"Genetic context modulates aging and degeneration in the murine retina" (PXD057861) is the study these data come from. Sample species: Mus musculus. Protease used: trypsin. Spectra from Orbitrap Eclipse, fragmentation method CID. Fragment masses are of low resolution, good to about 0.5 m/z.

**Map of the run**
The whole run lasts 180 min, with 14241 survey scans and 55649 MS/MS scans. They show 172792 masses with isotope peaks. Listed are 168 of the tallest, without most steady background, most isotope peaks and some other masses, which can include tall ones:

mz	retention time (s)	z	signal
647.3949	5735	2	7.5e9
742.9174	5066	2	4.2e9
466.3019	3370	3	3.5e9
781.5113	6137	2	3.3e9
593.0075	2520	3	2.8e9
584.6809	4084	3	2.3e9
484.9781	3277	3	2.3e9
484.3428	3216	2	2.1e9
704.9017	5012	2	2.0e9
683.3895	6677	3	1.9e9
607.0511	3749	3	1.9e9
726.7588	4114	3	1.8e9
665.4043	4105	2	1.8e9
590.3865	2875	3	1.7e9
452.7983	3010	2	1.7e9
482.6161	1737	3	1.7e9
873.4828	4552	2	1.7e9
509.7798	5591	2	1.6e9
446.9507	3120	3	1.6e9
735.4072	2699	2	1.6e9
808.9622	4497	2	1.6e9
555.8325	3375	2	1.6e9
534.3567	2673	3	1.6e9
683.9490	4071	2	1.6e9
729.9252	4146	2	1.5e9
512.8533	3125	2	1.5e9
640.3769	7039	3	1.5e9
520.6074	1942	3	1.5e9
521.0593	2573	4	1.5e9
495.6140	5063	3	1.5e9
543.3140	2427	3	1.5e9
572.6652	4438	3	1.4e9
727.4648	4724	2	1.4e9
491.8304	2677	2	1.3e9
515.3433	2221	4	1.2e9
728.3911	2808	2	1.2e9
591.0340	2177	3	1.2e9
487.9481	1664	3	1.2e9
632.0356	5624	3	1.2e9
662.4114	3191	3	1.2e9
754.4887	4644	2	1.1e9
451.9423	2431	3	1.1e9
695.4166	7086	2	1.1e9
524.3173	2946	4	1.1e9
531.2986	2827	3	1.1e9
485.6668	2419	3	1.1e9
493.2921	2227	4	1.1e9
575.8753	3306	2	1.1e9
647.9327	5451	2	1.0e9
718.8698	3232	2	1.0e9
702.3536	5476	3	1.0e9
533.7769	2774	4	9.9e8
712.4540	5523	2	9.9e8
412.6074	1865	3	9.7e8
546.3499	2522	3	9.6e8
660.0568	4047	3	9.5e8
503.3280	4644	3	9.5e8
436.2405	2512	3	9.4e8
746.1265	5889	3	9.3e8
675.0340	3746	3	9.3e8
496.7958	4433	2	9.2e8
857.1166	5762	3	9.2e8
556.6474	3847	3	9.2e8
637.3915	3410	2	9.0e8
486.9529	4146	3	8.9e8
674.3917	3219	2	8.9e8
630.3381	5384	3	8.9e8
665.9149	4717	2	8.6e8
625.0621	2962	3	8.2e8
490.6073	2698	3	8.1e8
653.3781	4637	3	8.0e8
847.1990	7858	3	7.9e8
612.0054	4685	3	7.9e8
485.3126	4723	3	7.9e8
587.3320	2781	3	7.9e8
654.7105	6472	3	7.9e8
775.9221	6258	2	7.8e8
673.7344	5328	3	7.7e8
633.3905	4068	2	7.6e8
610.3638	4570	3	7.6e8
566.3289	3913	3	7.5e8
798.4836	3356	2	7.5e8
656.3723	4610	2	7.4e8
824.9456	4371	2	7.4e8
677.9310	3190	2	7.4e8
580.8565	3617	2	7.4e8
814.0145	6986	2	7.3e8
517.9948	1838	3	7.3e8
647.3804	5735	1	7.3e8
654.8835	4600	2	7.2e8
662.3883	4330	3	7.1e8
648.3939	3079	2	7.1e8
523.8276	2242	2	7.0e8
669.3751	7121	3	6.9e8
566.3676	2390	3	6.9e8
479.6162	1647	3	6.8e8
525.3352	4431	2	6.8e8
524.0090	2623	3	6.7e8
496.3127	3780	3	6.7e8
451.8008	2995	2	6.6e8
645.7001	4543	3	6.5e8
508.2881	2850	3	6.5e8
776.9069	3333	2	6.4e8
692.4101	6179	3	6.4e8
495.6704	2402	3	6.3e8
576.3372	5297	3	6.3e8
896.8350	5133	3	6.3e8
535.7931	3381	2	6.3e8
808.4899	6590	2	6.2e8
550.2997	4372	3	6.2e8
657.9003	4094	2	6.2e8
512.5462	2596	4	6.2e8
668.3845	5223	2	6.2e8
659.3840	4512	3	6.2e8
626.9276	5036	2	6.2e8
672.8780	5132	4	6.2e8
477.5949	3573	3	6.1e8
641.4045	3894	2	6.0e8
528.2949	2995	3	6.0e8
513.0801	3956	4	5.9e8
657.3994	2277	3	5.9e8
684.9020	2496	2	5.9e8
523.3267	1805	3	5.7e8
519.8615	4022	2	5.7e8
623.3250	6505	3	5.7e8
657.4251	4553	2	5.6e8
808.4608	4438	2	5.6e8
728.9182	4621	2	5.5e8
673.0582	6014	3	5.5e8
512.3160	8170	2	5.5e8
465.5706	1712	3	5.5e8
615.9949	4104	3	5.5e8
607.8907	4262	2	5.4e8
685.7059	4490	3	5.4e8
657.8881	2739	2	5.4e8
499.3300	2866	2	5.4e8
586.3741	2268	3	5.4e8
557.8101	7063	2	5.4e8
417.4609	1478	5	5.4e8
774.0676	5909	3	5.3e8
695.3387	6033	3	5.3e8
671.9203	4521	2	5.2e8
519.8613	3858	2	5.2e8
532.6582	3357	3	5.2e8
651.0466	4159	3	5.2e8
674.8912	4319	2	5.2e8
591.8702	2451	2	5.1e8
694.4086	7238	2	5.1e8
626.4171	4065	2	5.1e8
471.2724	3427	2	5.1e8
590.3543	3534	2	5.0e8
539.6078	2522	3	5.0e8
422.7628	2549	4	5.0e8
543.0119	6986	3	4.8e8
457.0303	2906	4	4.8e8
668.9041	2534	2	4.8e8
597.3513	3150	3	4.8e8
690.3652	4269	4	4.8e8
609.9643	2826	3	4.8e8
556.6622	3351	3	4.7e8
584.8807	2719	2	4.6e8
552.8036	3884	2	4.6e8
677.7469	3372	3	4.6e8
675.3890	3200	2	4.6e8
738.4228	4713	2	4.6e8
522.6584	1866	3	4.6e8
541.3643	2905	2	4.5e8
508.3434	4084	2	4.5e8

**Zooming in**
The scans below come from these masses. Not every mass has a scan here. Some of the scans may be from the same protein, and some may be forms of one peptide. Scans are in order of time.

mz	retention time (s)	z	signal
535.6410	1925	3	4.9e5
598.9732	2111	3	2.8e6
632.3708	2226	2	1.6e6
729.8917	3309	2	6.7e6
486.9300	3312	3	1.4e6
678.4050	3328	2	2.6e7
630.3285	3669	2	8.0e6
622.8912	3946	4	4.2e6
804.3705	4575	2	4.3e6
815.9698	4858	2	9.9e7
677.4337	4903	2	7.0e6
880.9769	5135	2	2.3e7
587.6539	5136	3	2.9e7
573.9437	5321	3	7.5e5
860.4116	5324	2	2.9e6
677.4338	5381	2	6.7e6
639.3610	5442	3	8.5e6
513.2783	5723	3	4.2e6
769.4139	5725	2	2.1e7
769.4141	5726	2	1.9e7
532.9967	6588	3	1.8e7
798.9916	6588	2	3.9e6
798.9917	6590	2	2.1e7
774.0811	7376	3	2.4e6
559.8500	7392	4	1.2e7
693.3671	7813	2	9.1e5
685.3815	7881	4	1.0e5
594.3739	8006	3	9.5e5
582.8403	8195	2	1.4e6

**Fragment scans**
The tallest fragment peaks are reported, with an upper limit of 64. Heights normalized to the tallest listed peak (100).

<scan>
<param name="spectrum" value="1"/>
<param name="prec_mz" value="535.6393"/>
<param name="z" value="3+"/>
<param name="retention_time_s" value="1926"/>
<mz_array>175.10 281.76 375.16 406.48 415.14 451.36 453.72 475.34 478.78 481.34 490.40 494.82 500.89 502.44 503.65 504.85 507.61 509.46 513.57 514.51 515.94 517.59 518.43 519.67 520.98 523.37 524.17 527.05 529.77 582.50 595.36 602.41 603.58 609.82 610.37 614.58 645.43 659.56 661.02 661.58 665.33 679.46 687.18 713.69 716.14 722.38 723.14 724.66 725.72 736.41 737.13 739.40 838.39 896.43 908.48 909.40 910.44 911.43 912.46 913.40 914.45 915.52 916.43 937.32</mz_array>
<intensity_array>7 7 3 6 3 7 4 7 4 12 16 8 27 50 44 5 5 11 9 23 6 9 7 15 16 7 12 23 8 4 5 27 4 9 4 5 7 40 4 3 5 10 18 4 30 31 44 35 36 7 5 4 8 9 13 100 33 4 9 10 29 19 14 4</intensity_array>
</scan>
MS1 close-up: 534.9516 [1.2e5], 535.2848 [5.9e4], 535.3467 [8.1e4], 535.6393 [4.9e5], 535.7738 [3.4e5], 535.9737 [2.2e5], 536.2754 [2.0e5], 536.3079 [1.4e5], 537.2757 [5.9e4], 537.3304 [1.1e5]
Match: [TMTpro]-TRQPTDTNVIR
Est. probability: 98%
Peaks accounted for:
175.10	y1
281.76	b2++
406.48	b1
502.44	b6++
602.41	y5
603.58	y5 M+1
609.82	b8++
659.56	b9++
716.14	b10++

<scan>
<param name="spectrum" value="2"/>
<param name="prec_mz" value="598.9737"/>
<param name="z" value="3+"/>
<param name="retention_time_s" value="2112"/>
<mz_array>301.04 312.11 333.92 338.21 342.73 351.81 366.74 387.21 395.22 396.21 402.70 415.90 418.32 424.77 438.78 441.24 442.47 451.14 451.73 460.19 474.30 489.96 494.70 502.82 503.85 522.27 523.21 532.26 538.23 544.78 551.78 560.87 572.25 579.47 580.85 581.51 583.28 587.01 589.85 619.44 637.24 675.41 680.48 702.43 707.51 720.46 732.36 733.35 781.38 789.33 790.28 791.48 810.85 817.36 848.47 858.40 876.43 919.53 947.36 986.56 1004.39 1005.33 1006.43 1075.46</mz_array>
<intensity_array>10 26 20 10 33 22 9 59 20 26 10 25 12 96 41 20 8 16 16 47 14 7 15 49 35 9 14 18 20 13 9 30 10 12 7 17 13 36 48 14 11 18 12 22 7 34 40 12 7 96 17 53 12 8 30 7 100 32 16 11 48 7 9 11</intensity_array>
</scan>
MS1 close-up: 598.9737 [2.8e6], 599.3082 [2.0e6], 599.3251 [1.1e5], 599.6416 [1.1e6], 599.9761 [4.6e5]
Match: [TMTpro]-LNSTAGASGGAYEHR
Est. probability: 99%
Peaks accounted for:
312.11	y2
338.21	y5++
366.74	y6++
395.22	y7++
418.32	b1
438.78	y8++
441.24	y3
460.19	b7++ or y14+++
474.30	y9++
502.82	y10++
532.26	b2 or b9++
538.23	y11++
551.78	b10-H2O++
560.87	b10++
619.44	b3
675.41	y5
702.43	b4-H2O
720.46	b4
732.36	y6
733.35	y6 M+1
789.33	y7
790.28	y7 M+1
791.48	b5
810.85	b14++
848.47	b6
858.40	y8-H2O
876.43	y8
919.53	b7
947.36	y9
1004.39	y10
1005.33	y10 M+1
1075.46	y11

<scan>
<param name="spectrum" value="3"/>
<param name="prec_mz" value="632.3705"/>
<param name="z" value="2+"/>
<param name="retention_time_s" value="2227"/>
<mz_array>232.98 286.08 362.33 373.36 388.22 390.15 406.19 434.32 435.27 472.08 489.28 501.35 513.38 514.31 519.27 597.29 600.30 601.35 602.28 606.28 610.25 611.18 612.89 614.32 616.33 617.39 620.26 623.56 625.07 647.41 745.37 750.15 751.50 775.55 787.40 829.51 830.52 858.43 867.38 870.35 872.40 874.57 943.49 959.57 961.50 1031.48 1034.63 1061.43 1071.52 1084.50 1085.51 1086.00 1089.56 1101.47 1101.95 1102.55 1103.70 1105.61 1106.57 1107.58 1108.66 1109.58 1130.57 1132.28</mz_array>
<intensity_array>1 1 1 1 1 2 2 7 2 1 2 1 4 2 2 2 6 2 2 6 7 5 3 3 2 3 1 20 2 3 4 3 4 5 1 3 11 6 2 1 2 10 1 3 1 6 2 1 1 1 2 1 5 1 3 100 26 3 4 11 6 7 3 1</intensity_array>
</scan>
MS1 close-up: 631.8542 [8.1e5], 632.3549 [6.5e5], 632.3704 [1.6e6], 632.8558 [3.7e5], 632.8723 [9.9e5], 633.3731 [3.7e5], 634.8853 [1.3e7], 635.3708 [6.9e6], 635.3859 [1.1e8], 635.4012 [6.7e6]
Match: [TMTpro]-TIQQVSQR
Est. probability: 99%
Peaks accounted for:
519.27	b2
600.30	y5-NH3
601.35	y5-NH3 M+1
617.39	y5
623.56	p-H2O++
647.41	b3
745.37	y6
775.55	b4
858.43	y7
874.57	b5
1089.56	b7

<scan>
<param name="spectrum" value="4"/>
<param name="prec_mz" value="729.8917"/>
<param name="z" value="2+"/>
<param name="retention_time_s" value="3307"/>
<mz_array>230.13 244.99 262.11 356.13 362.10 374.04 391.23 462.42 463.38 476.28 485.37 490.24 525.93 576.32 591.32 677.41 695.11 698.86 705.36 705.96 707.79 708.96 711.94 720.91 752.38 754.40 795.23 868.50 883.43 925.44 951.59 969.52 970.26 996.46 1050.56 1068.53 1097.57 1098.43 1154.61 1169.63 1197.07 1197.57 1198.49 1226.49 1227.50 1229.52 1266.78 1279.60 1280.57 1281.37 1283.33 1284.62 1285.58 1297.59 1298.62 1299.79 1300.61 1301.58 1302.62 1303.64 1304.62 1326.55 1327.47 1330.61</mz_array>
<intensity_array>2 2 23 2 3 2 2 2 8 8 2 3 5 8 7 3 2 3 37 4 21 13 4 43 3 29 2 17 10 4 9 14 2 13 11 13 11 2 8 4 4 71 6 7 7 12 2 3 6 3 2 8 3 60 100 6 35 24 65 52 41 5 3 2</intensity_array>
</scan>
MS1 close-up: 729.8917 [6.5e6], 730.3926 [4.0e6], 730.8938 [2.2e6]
Match: [TMTpro]-GTIEYTVESR
Est. probability: 99%
Peaks accounted for:
244.99	y2-NH3
262.11	y2
362.10	b1
374.04	y3-NH3
391.23	y3
463.38	b2
490.24	y4
576.32	b3
591.32	y5
677.41	a4
705.36	b4
720.91	p-H2O++
754.40	y6
868.50	b5
883.43	y7
951.59	b6-H2O
969.52	b6
996.46	y8
1050.56	b7-H2O
1068.53	b7
1097.57	y9
1098.43	y9 M+1
1169.63	a8
1197.57	b8
1198.49	b8 M+1
1284.62	b9
1285.58	b9 M+1

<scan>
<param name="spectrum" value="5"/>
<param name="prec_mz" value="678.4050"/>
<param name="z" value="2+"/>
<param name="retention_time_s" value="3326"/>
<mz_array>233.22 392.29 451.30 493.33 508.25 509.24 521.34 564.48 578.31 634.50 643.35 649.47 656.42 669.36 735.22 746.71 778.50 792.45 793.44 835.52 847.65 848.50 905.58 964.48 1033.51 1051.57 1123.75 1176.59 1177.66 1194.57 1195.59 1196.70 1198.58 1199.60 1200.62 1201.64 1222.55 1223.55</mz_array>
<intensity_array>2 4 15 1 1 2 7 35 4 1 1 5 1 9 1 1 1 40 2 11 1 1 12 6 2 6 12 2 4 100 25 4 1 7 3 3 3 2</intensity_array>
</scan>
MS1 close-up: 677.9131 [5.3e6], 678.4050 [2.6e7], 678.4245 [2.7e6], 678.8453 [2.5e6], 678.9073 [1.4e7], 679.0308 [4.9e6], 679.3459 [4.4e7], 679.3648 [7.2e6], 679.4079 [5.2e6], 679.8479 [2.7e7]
Match: [TMTpro]-SEIVDGK[TMTpro]
Est. probability: 70%
Peaks accounted for:
392.29	b1
451.30	y1
493.33	a2
521.34	b2
669.36	p-H2O++
835.52	y5
848.50	b5
905.58	b6
964.48	y6

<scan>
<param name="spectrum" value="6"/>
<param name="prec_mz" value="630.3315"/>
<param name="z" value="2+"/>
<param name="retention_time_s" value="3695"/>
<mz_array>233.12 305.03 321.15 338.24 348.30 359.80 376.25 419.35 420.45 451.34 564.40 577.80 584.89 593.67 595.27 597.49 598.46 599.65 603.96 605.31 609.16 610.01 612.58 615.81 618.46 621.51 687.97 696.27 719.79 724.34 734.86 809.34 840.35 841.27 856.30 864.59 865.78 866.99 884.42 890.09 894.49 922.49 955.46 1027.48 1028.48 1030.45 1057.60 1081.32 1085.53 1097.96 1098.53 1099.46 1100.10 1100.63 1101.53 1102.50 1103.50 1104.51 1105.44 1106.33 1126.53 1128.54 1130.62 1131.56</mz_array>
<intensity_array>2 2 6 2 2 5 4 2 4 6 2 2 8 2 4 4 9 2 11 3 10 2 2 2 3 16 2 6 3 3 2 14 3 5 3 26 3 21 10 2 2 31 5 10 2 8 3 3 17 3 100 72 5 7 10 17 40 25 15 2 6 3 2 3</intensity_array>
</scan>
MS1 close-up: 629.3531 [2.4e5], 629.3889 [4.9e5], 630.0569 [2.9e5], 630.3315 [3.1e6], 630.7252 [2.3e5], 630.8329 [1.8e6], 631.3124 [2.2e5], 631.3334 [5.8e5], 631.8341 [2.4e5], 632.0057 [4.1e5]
Match: [TMTpro]-AC[Carbamidomethyl]C[Carbamidomethyl]LLYR
Est. probability: 99%
Peaks accounted for:
321.15	y2-NH3
338.24	y2
348.30	a1
376.25	b1
451.34	y3
621.51	p-H2O++
696.27	b3
724.34	y5
809.34	b4
884.42	y6
922.49	b5
1057.60	a6
1085.53	b6

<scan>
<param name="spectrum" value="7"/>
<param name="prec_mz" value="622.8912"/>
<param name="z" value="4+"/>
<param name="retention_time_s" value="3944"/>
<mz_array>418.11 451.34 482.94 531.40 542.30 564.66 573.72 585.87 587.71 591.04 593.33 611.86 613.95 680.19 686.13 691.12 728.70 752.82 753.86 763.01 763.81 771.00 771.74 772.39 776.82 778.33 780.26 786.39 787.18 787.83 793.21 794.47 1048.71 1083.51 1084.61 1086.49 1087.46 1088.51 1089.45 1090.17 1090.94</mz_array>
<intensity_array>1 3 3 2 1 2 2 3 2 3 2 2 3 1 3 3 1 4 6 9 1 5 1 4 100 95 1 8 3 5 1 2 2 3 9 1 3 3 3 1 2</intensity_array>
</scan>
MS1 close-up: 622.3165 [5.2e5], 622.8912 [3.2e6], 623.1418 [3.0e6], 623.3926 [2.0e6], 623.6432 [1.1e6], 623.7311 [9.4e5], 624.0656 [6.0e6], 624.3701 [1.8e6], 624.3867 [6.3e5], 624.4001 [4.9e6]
Match: [TMTpro]-LLYNRPGTVSSLK[TMTpro]K[TMTpro]
Est. probability: 90%
Peaks accounted for:
451.34	y1
482.94	b5++
585.87	y5++
686.13	y7++
763.01	y9++

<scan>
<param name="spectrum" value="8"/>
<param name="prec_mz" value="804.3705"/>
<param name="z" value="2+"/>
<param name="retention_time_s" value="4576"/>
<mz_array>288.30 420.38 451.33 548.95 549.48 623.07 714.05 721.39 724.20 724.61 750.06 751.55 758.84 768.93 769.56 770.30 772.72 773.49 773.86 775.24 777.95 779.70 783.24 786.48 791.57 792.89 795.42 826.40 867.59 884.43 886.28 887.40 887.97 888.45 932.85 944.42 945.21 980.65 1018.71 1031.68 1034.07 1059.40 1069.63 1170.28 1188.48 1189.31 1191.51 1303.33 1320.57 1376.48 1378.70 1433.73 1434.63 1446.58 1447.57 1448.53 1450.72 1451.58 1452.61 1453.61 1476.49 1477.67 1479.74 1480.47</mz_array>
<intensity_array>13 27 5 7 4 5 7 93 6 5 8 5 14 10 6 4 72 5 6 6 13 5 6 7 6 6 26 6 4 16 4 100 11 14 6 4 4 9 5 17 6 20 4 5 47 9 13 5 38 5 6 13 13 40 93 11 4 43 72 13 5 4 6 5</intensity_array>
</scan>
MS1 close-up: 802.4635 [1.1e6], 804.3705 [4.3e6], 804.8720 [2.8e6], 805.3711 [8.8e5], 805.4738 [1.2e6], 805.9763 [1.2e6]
Match: [TMTpro]-DEGDYFC[Carbamidomethyl]ELR
Est. probability: 99%
Peaks accounted for:
288.30	y2
420.38	b1
549.48	b2
721.39	b4
795.42	p-H2O++
884.43	b5
887.40	y6
1031.68	b6
1059.40	y8
1188.48	y9
1189.31	y9 M+1
1191.51	b7
1320.57	b8
1433.73	b9
1434.63	b9 M+1

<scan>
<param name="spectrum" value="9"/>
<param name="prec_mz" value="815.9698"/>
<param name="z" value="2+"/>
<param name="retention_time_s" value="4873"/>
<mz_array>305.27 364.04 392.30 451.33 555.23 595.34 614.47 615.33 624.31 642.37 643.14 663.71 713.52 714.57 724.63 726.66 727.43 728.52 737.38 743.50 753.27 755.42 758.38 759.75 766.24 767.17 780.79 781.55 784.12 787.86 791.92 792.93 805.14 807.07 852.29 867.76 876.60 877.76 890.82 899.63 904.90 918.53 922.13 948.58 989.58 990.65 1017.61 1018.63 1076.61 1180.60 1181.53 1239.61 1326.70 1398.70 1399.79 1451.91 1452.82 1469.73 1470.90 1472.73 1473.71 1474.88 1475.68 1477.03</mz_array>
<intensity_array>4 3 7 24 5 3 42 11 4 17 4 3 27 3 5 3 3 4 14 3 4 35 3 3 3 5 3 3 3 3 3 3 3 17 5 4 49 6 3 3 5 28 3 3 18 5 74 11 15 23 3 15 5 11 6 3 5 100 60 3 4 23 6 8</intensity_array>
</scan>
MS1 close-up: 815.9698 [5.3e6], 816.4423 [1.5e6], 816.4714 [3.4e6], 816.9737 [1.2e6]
Match: [TMTpro]-SYSIYVYK[TMTpro]
Est. probability: 99%
Peaks accounted for:
392.30	b1
451.33	y1
555.23	b2
614.47	y2 or a3
624.31	b3-H2O
642.37	b3
713.52	y3
714.57	y3 M+1
727.43	a4
737.38	b4-H2O
755.42	b4
807.07	p-H2O++
876.60	y4
877.76	y4 M+1
918.53	b5
989.58	y5
990.65	y5 M+1
1017.61	b6
1018.63	b6 M+1
1076.61	y6
1180.60	b7
1181.53	b7 M+1
1239.61	y7

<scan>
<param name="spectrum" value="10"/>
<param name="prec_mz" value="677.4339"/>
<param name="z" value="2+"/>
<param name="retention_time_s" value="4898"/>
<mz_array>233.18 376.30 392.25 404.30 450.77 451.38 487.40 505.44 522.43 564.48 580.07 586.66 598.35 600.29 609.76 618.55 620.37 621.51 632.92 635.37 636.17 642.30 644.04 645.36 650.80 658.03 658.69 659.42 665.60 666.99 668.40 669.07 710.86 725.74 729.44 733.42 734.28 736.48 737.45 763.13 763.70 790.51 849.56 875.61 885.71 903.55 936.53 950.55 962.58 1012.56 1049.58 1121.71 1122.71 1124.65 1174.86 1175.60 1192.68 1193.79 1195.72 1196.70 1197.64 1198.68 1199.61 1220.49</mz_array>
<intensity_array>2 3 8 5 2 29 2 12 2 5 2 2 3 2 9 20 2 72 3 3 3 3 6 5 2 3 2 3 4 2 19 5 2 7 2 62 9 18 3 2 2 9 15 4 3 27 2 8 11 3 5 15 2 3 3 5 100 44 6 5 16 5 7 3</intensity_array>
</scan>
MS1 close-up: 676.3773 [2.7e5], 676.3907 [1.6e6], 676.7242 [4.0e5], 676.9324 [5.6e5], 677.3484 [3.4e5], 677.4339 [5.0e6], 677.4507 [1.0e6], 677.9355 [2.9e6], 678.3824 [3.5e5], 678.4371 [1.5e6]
Match: [TMTpro]-SLIDGIK[TMTpro]
Est. probability: 95%
Peaks accounted for:
392.25	b1
451.38	y1
487.40	b2-H2O
505.44	b2
564.48	y2
618.55	b3
621.51	y3
668.40	p-H2O++
733.42	b4
734.28	b4 M+1
736.48	y4
737.45	y4 M+1
790.51	b5
849.56	y5
875.61	a6
885.71	b6-H2O
903.55	b6
962.58	y6

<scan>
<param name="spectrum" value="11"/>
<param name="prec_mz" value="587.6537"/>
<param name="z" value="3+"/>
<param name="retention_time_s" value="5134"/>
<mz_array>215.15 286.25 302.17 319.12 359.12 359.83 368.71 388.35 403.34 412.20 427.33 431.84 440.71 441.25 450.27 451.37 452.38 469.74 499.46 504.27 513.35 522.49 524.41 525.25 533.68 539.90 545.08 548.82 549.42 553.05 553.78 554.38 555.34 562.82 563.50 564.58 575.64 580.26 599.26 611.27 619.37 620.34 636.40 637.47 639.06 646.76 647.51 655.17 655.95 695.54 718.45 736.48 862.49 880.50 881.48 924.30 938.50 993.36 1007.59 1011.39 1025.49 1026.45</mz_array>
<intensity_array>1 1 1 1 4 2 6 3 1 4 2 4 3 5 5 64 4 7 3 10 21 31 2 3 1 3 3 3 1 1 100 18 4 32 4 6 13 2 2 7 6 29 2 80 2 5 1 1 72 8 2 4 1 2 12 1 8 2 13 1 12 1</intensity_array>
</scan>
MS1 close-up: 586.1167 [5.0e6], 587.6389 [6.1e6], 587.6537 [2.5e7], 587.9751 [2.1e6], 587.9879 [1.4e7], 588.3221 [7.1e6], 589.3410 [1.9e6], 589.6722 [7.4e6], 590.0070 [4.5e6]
Match: [TMTpro]-FQDWGSVDAK[TMTpro]
Est. probability: 99%
Peaks accounted for:
412.20	y5++
431.84	y6-H2O++
440.71	y6++
451.37	y1
469.74	b5++
504.27	b6-H2O++
513.35	b6++
522.49	y2
553.78	b7-H2O++
562.82	b7++
580.26	b2
619.37	y3-H2O
620.34	b8++
637.47	y3
695.54	b3
736.48	y4
880.50	y6
881.48	b4
938.50	b5
1007.59	b6-H2O
1025.49	b6
1026.45	b6 M+1

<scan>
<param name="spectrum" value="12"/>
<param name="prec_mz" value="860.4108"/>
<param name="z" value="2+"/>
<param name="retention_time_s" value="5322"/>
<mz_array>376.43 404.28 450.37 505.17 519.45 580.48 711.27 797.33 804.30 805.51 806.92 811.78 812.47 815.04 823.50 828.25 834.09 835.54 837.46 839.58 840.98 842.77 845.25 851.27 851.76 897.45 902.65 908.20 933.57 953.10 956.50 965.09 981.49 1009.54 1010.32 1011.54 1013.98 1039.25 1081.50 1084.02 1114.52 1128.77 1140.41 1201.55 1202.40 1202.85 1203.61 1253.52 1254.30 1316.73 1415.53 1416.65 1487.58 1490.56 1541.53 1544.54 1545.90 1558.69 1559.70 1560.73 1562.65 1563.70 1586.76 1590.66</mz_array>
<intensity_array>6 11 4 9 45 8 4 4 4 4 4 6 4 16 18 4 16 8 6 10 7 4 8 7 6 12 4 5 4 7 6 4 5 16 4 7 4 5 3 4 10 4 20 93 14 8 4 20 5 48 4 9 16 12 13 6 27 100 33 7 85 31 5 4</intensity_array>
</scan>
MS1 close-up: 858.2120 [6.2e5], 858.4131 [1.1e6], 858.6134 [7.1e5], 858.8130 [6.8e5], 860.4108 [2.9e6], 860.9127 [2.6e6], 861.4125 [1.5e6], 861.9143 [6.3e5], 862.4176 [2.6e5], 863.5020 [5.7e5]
Match: [TMTpro]-VDSGC[Carbamidomethyl]WMLYER
Est. probability: 99%
Peaks accounted for:
376.43	a1
404.28	b1
450.37	y3-NH3
519.45	b2
580.48	y4
711.27	y5
805.51	b5-H2O
823.50	b5
897.45	y6
981.49	a6
1009.54	b6
1114.52	y8
1140.41	b7
1201.55	y9
1202.40	y9 M+1
1253.52	b8
1316.73	y10
1416.65	b9
1545.90	b10

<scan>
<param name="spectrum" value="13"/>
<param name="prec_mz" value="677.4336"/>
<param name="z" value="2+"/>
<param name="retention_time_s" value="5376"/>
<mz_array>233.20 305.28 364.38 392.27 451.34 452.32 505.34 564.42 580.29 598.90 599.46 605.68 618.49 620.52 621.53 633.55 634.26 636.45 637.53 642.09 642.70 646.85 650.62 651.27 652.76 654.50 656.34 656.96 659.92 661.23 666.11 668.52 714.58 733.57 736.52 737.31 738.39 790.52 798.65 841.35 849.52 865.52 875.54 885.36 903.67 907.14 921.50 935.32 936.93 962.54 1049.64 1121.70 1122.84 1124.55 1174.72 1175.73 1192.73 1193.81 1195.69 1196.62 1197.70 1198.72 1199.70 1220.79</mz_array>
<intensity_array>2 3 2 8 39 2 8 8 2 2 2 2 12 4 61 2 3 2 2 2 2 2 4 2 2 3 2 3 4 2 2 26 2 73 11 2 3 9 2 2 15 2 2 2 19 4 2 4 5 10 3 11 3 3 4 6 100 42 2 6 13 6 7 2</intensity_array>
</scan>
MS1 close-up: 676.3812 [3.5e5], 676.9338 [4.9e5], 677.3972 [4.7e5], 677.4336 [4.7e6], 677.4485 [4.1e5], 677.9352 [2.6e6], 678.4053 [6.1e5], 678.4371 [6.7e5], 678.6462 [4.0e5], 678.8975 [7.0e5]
The same precursor as scan 10, but 8 min later. Shared peaks include that scan's b5, b6, y1, y2, y3, y4, y5 and y6.
Match: [TMTpro]-SLIDGIK[TMTpro]
Est. probability: 95%
Peaks accounted for:
392.27	b1
451.34	y1
452.32	y1 M+1
505.34	b2
564.42	y2
618.49	b3
621.53	y3
668.52	p-H2O++
733.57	b4
736.52	y4
790.52	b5
849.52	y5
903.67	b6
962.54	y6

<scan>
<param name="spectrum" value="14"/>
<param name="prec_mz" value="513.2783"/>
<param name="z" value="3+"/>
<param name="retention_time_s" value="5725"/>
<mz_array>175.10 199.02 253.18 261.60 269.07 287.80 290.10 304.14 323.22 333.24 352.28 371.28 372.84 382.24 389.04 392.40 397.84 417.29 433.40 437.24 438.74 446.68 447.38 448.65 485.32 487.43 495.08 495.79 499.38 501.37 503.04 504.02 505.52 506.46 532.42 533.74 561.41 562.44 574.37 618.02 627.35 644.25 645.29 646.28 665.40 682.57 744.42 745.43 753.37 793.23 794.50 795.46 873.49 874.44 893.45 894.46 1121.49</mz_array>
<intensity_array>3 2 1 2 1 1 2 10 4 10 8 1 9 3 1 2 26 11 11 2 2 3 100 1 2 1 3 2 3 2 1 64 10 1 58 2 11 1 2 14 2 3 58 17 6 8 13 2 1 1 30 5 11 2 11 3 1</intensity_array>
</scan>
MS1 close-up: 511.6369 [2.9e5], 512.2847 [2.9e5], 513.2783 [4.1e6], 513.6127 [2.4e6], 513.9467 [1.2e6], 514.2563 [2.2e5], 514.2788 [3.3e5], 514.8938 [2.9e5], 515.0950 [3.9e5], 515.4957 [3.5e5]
Match: [TMTpro]-SIC[Carbamidomethyl]EVLDLER
Est. probability: 99%
Peaks accounted for:
175.10	y1
304.14	y2
323.22	y5++
333.24	b3++
372.84	y6++
392.40	b1
397.84	b4++
417.29	y3
437.24	y7++
447.38	b5++
504.02	b6++
505.52	b2
506.46	b2 M+1
532.42	y4
561.41	b7++
618.02	b8++
645.29	y5
646.28	y5 M+1
665.40	b3
682.57	b9++
744.42	y6
745.43	y6 M+1
794.50	b4
795.46	b4 M+1
873.49	y7
874.44	y7 M+1
893.45	b5
894.46	b5 M+1

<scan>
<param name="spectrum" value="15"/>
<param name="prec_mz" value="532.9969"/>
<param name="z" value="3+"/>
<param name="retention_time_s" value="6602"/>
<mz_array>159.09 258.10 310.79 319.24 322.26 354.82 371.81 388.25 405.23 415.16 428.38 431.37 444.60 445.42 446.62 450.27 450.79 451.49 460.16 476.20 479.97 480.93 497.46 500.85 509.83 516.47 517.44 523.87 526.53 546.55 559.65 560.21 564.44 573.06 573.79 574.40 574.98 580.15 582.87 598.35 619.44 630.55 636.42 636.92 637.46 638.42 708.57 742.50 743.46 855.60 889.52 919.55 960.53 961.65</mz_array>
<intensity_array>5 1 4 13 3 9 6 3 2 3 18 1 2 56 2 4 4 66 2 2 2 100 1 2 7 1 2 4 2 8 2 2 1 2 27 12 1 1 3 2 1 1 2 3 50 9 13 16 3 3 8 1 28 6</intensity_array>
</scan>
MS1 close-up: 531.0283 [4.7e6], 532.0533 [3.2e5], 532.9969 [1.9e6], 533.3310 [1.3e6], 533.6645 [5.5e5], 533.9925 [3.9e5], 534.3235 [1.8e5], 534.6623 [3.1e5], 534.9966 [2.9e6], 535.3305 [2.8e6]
Match: [TMTpro]-AGIPVFAWK[TMTpro]
Est. probability: 99%
Peaks accounted for:
159.09	Imm-W
319.24	y2++
322.26	b4++
354.82	y3++
371.81	b5++
428.38	y4++
445.42	b6++
451.49	y1
480.93	b7++
546.55	b3
573.79	b8++
582.87	y7++
637.46	y2
638.42	y2 M+1
708.57	y3
742.50	b5
743.46	b5 M+1
855.60	y4
889.52	b6
960.53	b7
961.65	b7 M+1

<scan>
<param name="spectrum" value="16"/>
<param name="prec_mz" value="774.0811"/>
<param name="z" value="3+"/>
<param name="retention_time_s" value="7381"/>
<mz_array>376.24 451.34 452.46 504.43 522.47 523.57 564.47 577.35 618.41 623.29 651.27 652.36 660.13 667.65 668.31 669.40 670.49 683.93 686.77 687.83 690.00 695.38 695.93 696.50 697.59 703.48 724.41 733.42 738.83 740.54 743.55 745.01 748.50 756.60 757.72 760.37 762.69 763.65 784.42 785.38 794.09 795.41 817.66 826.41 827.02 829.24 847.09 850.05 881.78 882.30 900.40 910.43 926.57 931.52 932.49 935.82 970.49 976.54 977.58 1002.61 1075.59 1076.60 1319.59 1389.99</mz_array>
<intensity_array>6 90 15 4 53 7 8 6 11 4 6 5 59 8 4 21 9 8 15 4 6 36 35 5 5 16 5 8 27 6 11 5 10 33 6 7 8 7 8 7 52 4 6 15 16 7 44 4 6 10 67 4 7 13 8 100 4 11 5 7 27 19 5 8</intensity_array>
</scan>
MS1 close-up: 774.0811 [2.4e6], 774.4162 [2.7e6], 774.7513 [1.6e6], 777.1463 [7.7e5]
Match: [TMTpro]-ALGSDDLVNEAFDFAK[TMTpro]
Est. probability: 99%
Peaks accounted for:
376.24	b1
451.34	y1
452.46	y1 M+1
504.43	y2-H2O
522.47	y2
523.57	y2 M+1
623.29	y8++
660.13	b10++
669.40	y3
670.49	y3 M+1
695.38	b11++
748.50	b5
784.42	y4
826.41	b13++
900.40	b14++
926.57	b15-H2O++
931.52	y5
932.49	y5 M+1
935.82	b15++
976.54	b7
977.58	b7 M+1
1002.61	y6
1075.59	b8
1076.60	b8 M+1

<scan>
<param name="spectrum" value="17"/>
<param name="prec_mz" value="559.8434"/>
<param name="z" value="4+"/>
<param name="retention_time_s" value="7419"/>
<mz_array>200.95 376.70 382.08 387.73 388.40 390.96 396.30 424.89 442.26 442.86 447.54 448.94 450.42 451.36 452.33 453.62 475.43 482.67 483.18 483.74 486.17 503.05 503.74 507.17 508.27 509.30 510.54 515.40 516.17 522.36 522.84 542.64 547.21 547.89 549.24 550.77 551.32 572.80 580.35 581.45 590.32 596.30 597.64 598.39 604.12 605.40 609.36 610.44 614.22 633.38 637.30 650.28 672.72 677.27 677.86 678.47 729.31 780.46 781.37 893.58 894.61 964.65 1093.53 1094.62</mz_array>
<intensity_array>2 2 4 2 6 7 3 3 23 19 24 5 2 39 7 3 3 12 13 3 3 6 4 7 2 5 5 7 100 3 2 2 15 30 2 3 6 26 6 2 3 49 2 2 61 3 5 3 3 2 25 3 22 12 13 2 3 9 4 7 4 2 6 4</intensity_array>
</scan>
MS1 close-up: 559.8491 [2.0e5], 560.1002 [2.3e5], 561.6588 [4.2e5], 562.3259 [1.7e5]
Match: [TMTpro]-VNDFLAEIFK[TMTpro]K[TMTpro]
Est. probability: 99%
Peaks accounted for:
442.26	y2++
447.54	b5++
451.36	y1
452.33	y1 M+1
483.18	b6++
516.17	y3++
547.21	b7++
572.80	y4++
604.12	b8++
605.40	a3
633.38	b3
637.30	y5++
672.72	y6++
677.86	b9++
780.46	b4
781.37	b4 M+1
964.65	b6
1093.53	b7
1094.62	b7 M+1

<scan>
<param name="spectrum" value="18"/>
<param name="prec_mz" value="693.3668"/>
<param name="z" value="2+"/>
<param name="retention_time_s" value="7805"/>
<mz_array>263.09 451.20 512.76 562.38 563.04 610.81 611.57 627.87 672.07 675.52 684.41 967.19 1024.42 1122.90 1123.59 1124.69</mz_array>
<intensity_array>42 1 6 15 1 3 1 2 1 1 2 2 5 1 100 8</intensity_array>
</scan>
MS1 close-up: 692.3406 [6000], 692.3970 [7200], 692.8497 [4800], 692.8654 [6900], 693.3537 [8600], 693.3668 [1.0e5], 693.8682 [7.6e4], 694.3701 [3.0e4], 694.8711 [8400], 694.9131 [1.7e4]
Match: [TMTpro]-EFADSLGVPF
Est. probability: 85%
Peaks accounted for:
263.09	y2
562.38	b8++
1024.42	b7
1123.59	b8
1124.69	b8 M+1

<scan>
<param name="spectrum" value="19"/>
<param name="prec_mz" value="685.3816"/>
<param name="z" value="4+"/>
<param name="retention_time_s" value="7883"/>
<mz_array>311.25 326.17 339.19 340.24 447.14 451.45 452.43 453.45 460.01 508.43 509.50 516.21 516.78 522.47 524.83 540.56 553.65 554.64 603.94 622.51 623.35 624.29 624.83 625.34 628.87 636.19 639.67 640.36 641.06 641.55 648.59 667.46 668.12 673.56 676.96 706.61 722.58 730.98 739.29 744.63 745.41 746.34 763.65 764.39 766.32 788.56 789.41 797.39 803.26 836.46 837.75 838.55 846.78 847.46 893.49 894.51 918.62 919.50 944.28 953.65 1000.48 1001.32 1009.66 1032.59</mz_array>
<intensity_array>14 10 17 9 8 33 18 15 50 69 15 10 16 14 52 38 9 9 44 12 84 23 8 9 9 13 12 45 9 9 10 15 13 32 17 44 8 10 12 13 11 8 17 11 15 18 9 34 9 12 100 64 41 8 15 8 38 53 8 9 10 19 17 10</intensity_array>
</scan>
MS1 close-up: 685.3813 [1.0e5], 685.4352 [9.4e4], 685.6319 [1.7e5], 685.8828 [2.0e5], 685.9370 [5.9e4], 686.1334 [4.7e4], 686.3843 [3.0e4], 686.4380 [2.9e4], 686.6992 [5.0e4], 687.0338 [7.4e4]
Match: [TMTpro]-TPFSVGWQAVNTVPDLVDGK[TMTpro]
Est. probability: 99%
Peaks accounted for:
451.45	y1
508.43	y2
509.50	y2 M+1
622.51	a3
623.35	y3
624.29	y3 M+1
722.58	y4
730.98	y11++
797.39	b12++
836.46	b5
837.75	b13-H2O++
846.78	b13++
893.49	b6
894.51	b6 M+1

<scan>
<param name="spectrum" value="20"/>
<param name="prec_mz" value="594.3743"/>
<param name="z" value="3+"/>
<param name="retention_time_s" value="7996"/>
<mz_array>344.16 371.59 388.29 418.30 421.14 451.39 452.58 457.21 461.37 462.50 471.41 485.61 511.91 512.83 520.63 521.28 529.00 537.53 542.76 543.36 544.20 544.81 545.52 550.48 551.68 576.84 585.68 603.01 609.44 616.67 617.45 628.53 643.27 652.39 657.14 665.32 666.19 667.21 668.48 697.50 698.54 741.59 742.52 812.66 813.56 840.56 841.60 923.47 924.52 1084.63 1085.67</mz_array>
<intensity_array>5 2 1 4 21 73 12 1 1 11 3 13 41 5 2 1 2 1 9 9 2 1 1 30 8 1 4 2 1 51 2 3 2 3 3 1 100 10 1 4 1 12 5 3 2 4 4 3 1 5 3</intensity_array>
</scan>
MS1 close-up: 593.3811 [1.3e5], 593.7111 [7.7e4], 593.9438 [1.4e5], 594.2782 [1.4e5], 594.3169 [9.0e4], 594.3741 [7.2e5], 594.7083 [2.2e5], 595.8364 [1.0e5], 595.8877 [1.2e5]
Match: [TMTpro]-LPLIVEDFVK[TMTpro]
Est. probability: 99%
Peaks accounted for:
418.30	b1
421.14	b5++
451.39	y1
452.58	y1 M+1
462.50	y5-H2O++
471.41	y5++
485.61	b6++
511.91	y6-H2O++
542.76	b7++
550.48	y2
551.68	y2 M+1
616.67	b8++
628.53	b3
657.14	b9-H2O++
666.19	b9++
697.50	y3
698.54	y3 M+1
741.59	b4
742.52	b4 M+1
840.56	b5
923.47	y5-H2O
924.52	y5-H2O M+1
1084.63	b7
1085.67	b7 M+1

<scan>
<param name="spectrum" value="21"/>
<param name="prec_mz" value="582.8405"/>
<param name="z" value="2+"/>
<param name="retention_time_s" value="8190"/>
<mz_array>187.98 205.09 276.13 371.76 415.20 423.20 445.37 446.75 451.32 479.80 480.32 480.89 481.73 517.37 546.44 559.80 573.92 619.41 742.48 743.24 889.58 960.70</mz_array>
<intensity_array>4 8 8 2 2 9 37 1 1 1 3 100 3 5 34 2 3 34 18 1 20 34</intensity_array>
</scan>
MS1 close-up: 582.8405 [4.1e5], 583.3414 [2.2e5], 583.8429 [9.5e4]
Against scan 15, this peptide measures about 432.30 Da lighter. Shared peaks include that scan's b3, b5, b6 and b7. Moved by the same mass: scan 15's y2 to 205.09 (y1 here), y3 to 276.13 (y2 here), y4 to 423.20 (y3 here).
Match: [TMTpro]-AGIPVFAW
Est. probability: 99%
Peaks accounted for:
205.09	y1
276.13	y2
415.20	b2-H2O
423.20	y3
546.44	b3
573.92	p-H2O++
619.41	y5
742.48	b5
889.58	b6
960.70	b7

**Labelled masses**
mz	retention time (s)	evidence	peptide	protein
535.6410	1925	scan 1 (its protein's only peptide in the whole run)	[TMTpro]-TRQPTDTNVIR	Ttc9 (rests on one peptide)
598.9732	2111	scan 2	[TMTpro]-LNSTAGASGGAYEHR	Hnrnph1
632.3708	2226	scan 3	[TMTpro]-TIQQVSQR	Oxr1
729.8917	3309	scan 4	[TMTpro]-GTIEYTVESR	Oxr1
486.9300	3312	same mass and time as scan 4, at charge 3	[TMTpro]-GTIEYTVESR	Oxr1
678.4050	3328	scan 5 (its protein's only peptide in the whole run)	[TMTpro]-SEIVDGK[TMTpro] (uncertain)	Manba, if the peptide is right (rests on one peptide)
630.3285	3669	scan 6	[TMTpro]-AC[Carbamidomethyl]C[Carbamidomethyl]LLYR	Tuba1b (or a close relative)
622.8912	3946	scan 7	[TMTpro]-LLYNRPGTVSSLK[TMTpro]K[TMTpro]	Dek
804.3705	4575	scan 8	[TMTpro]-DEGDYFC[Carbamidomethyl]ELR	Thy1
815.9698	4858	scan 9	[TMTpro]-SYSIYVYK[TMTpro]	H2bu2 (or a close relative)
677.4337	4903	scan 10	[TMTpro]-SLIDGIK[TMTpro]	Ahcy (or a close relative)
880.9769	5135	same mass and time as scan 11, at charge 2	[TMTpro]-FQDWGSVDAK[TMTpro]	Crygc
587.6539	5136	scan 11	[TMTpro]-FQDWGSVDAK[TMTpro]	Crygc
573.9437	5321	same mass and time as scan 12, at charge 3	[TMTpro]-VDSGC[Carbamidomethyl]WMLYER	Crygc (or a close relative)
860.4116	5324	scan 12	[TMTpro]-VDSGC[Carbamidomethyl]WMLYER	Crygc (or a close relative)
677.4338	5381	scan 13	[TMTpro]-SLIDGIK[TMTpro]	Ahcy (or a close relative)
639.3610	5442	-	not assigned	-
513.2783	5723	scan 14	[TMTpro]-SIC[Carbamidomethyl]EVLDLER	Dek
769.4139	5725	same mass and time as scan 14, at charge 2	[TMTpro]-SIC[Carbamidomethyl]EVLDLER	Dek
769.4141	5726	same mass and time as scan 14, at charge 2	[TMTpro]-SIC[Carbamidomethyl]EVLDLER	Dek
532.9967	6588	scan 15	[TMTpro]-AGIPVFAWK[TMTpro]	Ahcy
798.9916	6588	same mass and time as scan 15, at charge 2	[TMTpro]-AGIPVFAWK[TMTpro]	Ahcy
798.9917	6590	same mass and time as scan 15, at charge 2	[TMTpro]-AGIPVFAWK[TMTpro]	Ahcy
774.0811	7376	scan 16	[TMTpro]-ALGSDDLVNEAFDFAK[TMTpro]	Rorb
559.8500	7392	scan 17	[TMTpro]-VNDFLAEIFK[TMTpro]K[TMTpro]	Ckap5
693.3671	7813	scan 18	[TMTpro]-EFADSLGVPF	Rab1b
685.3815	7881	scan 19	[TMTpro]-TPFSVGWQAVNTVPDLVDGK[TMTpro]	Cntn4
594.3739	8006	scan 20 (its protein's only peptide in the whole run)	[TMTpro]-LPLIVEDFVK[TMTpro]	Gatd1 (rests on one peptide)
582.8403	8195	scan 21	[TMTpro]-AGIPVFAW	Ahcy

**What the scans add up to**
- Scans 3 and 4: 2 peptides of Oxidation resistance protein 1 (Oxr1, Q4KMM3). These scans cover residues 96-105 and 513-520 of its 866 residues.
- Scans 7 and 14: 2 peptides of Protein DEK (Dek, Q7TNV0). These scans cover residues 116-129 and 163-172 of its 380 residues.
- Scans 10, 13, 15 and 21: 3 peptides of Adenosylhomocysteinase (Ahcy, P50247). These scans cover residues 95-103 and 198-204 of its 432 residues. 1 of the peptides could also come from a close relative.
- Scans 11 and 12: 2 peptides of Gamma-crystallin C (Crygc, Q61597). These scans cover residues 38-48 and 154-163 of its 174 residues. 1 of the peptides could also come from a close relative.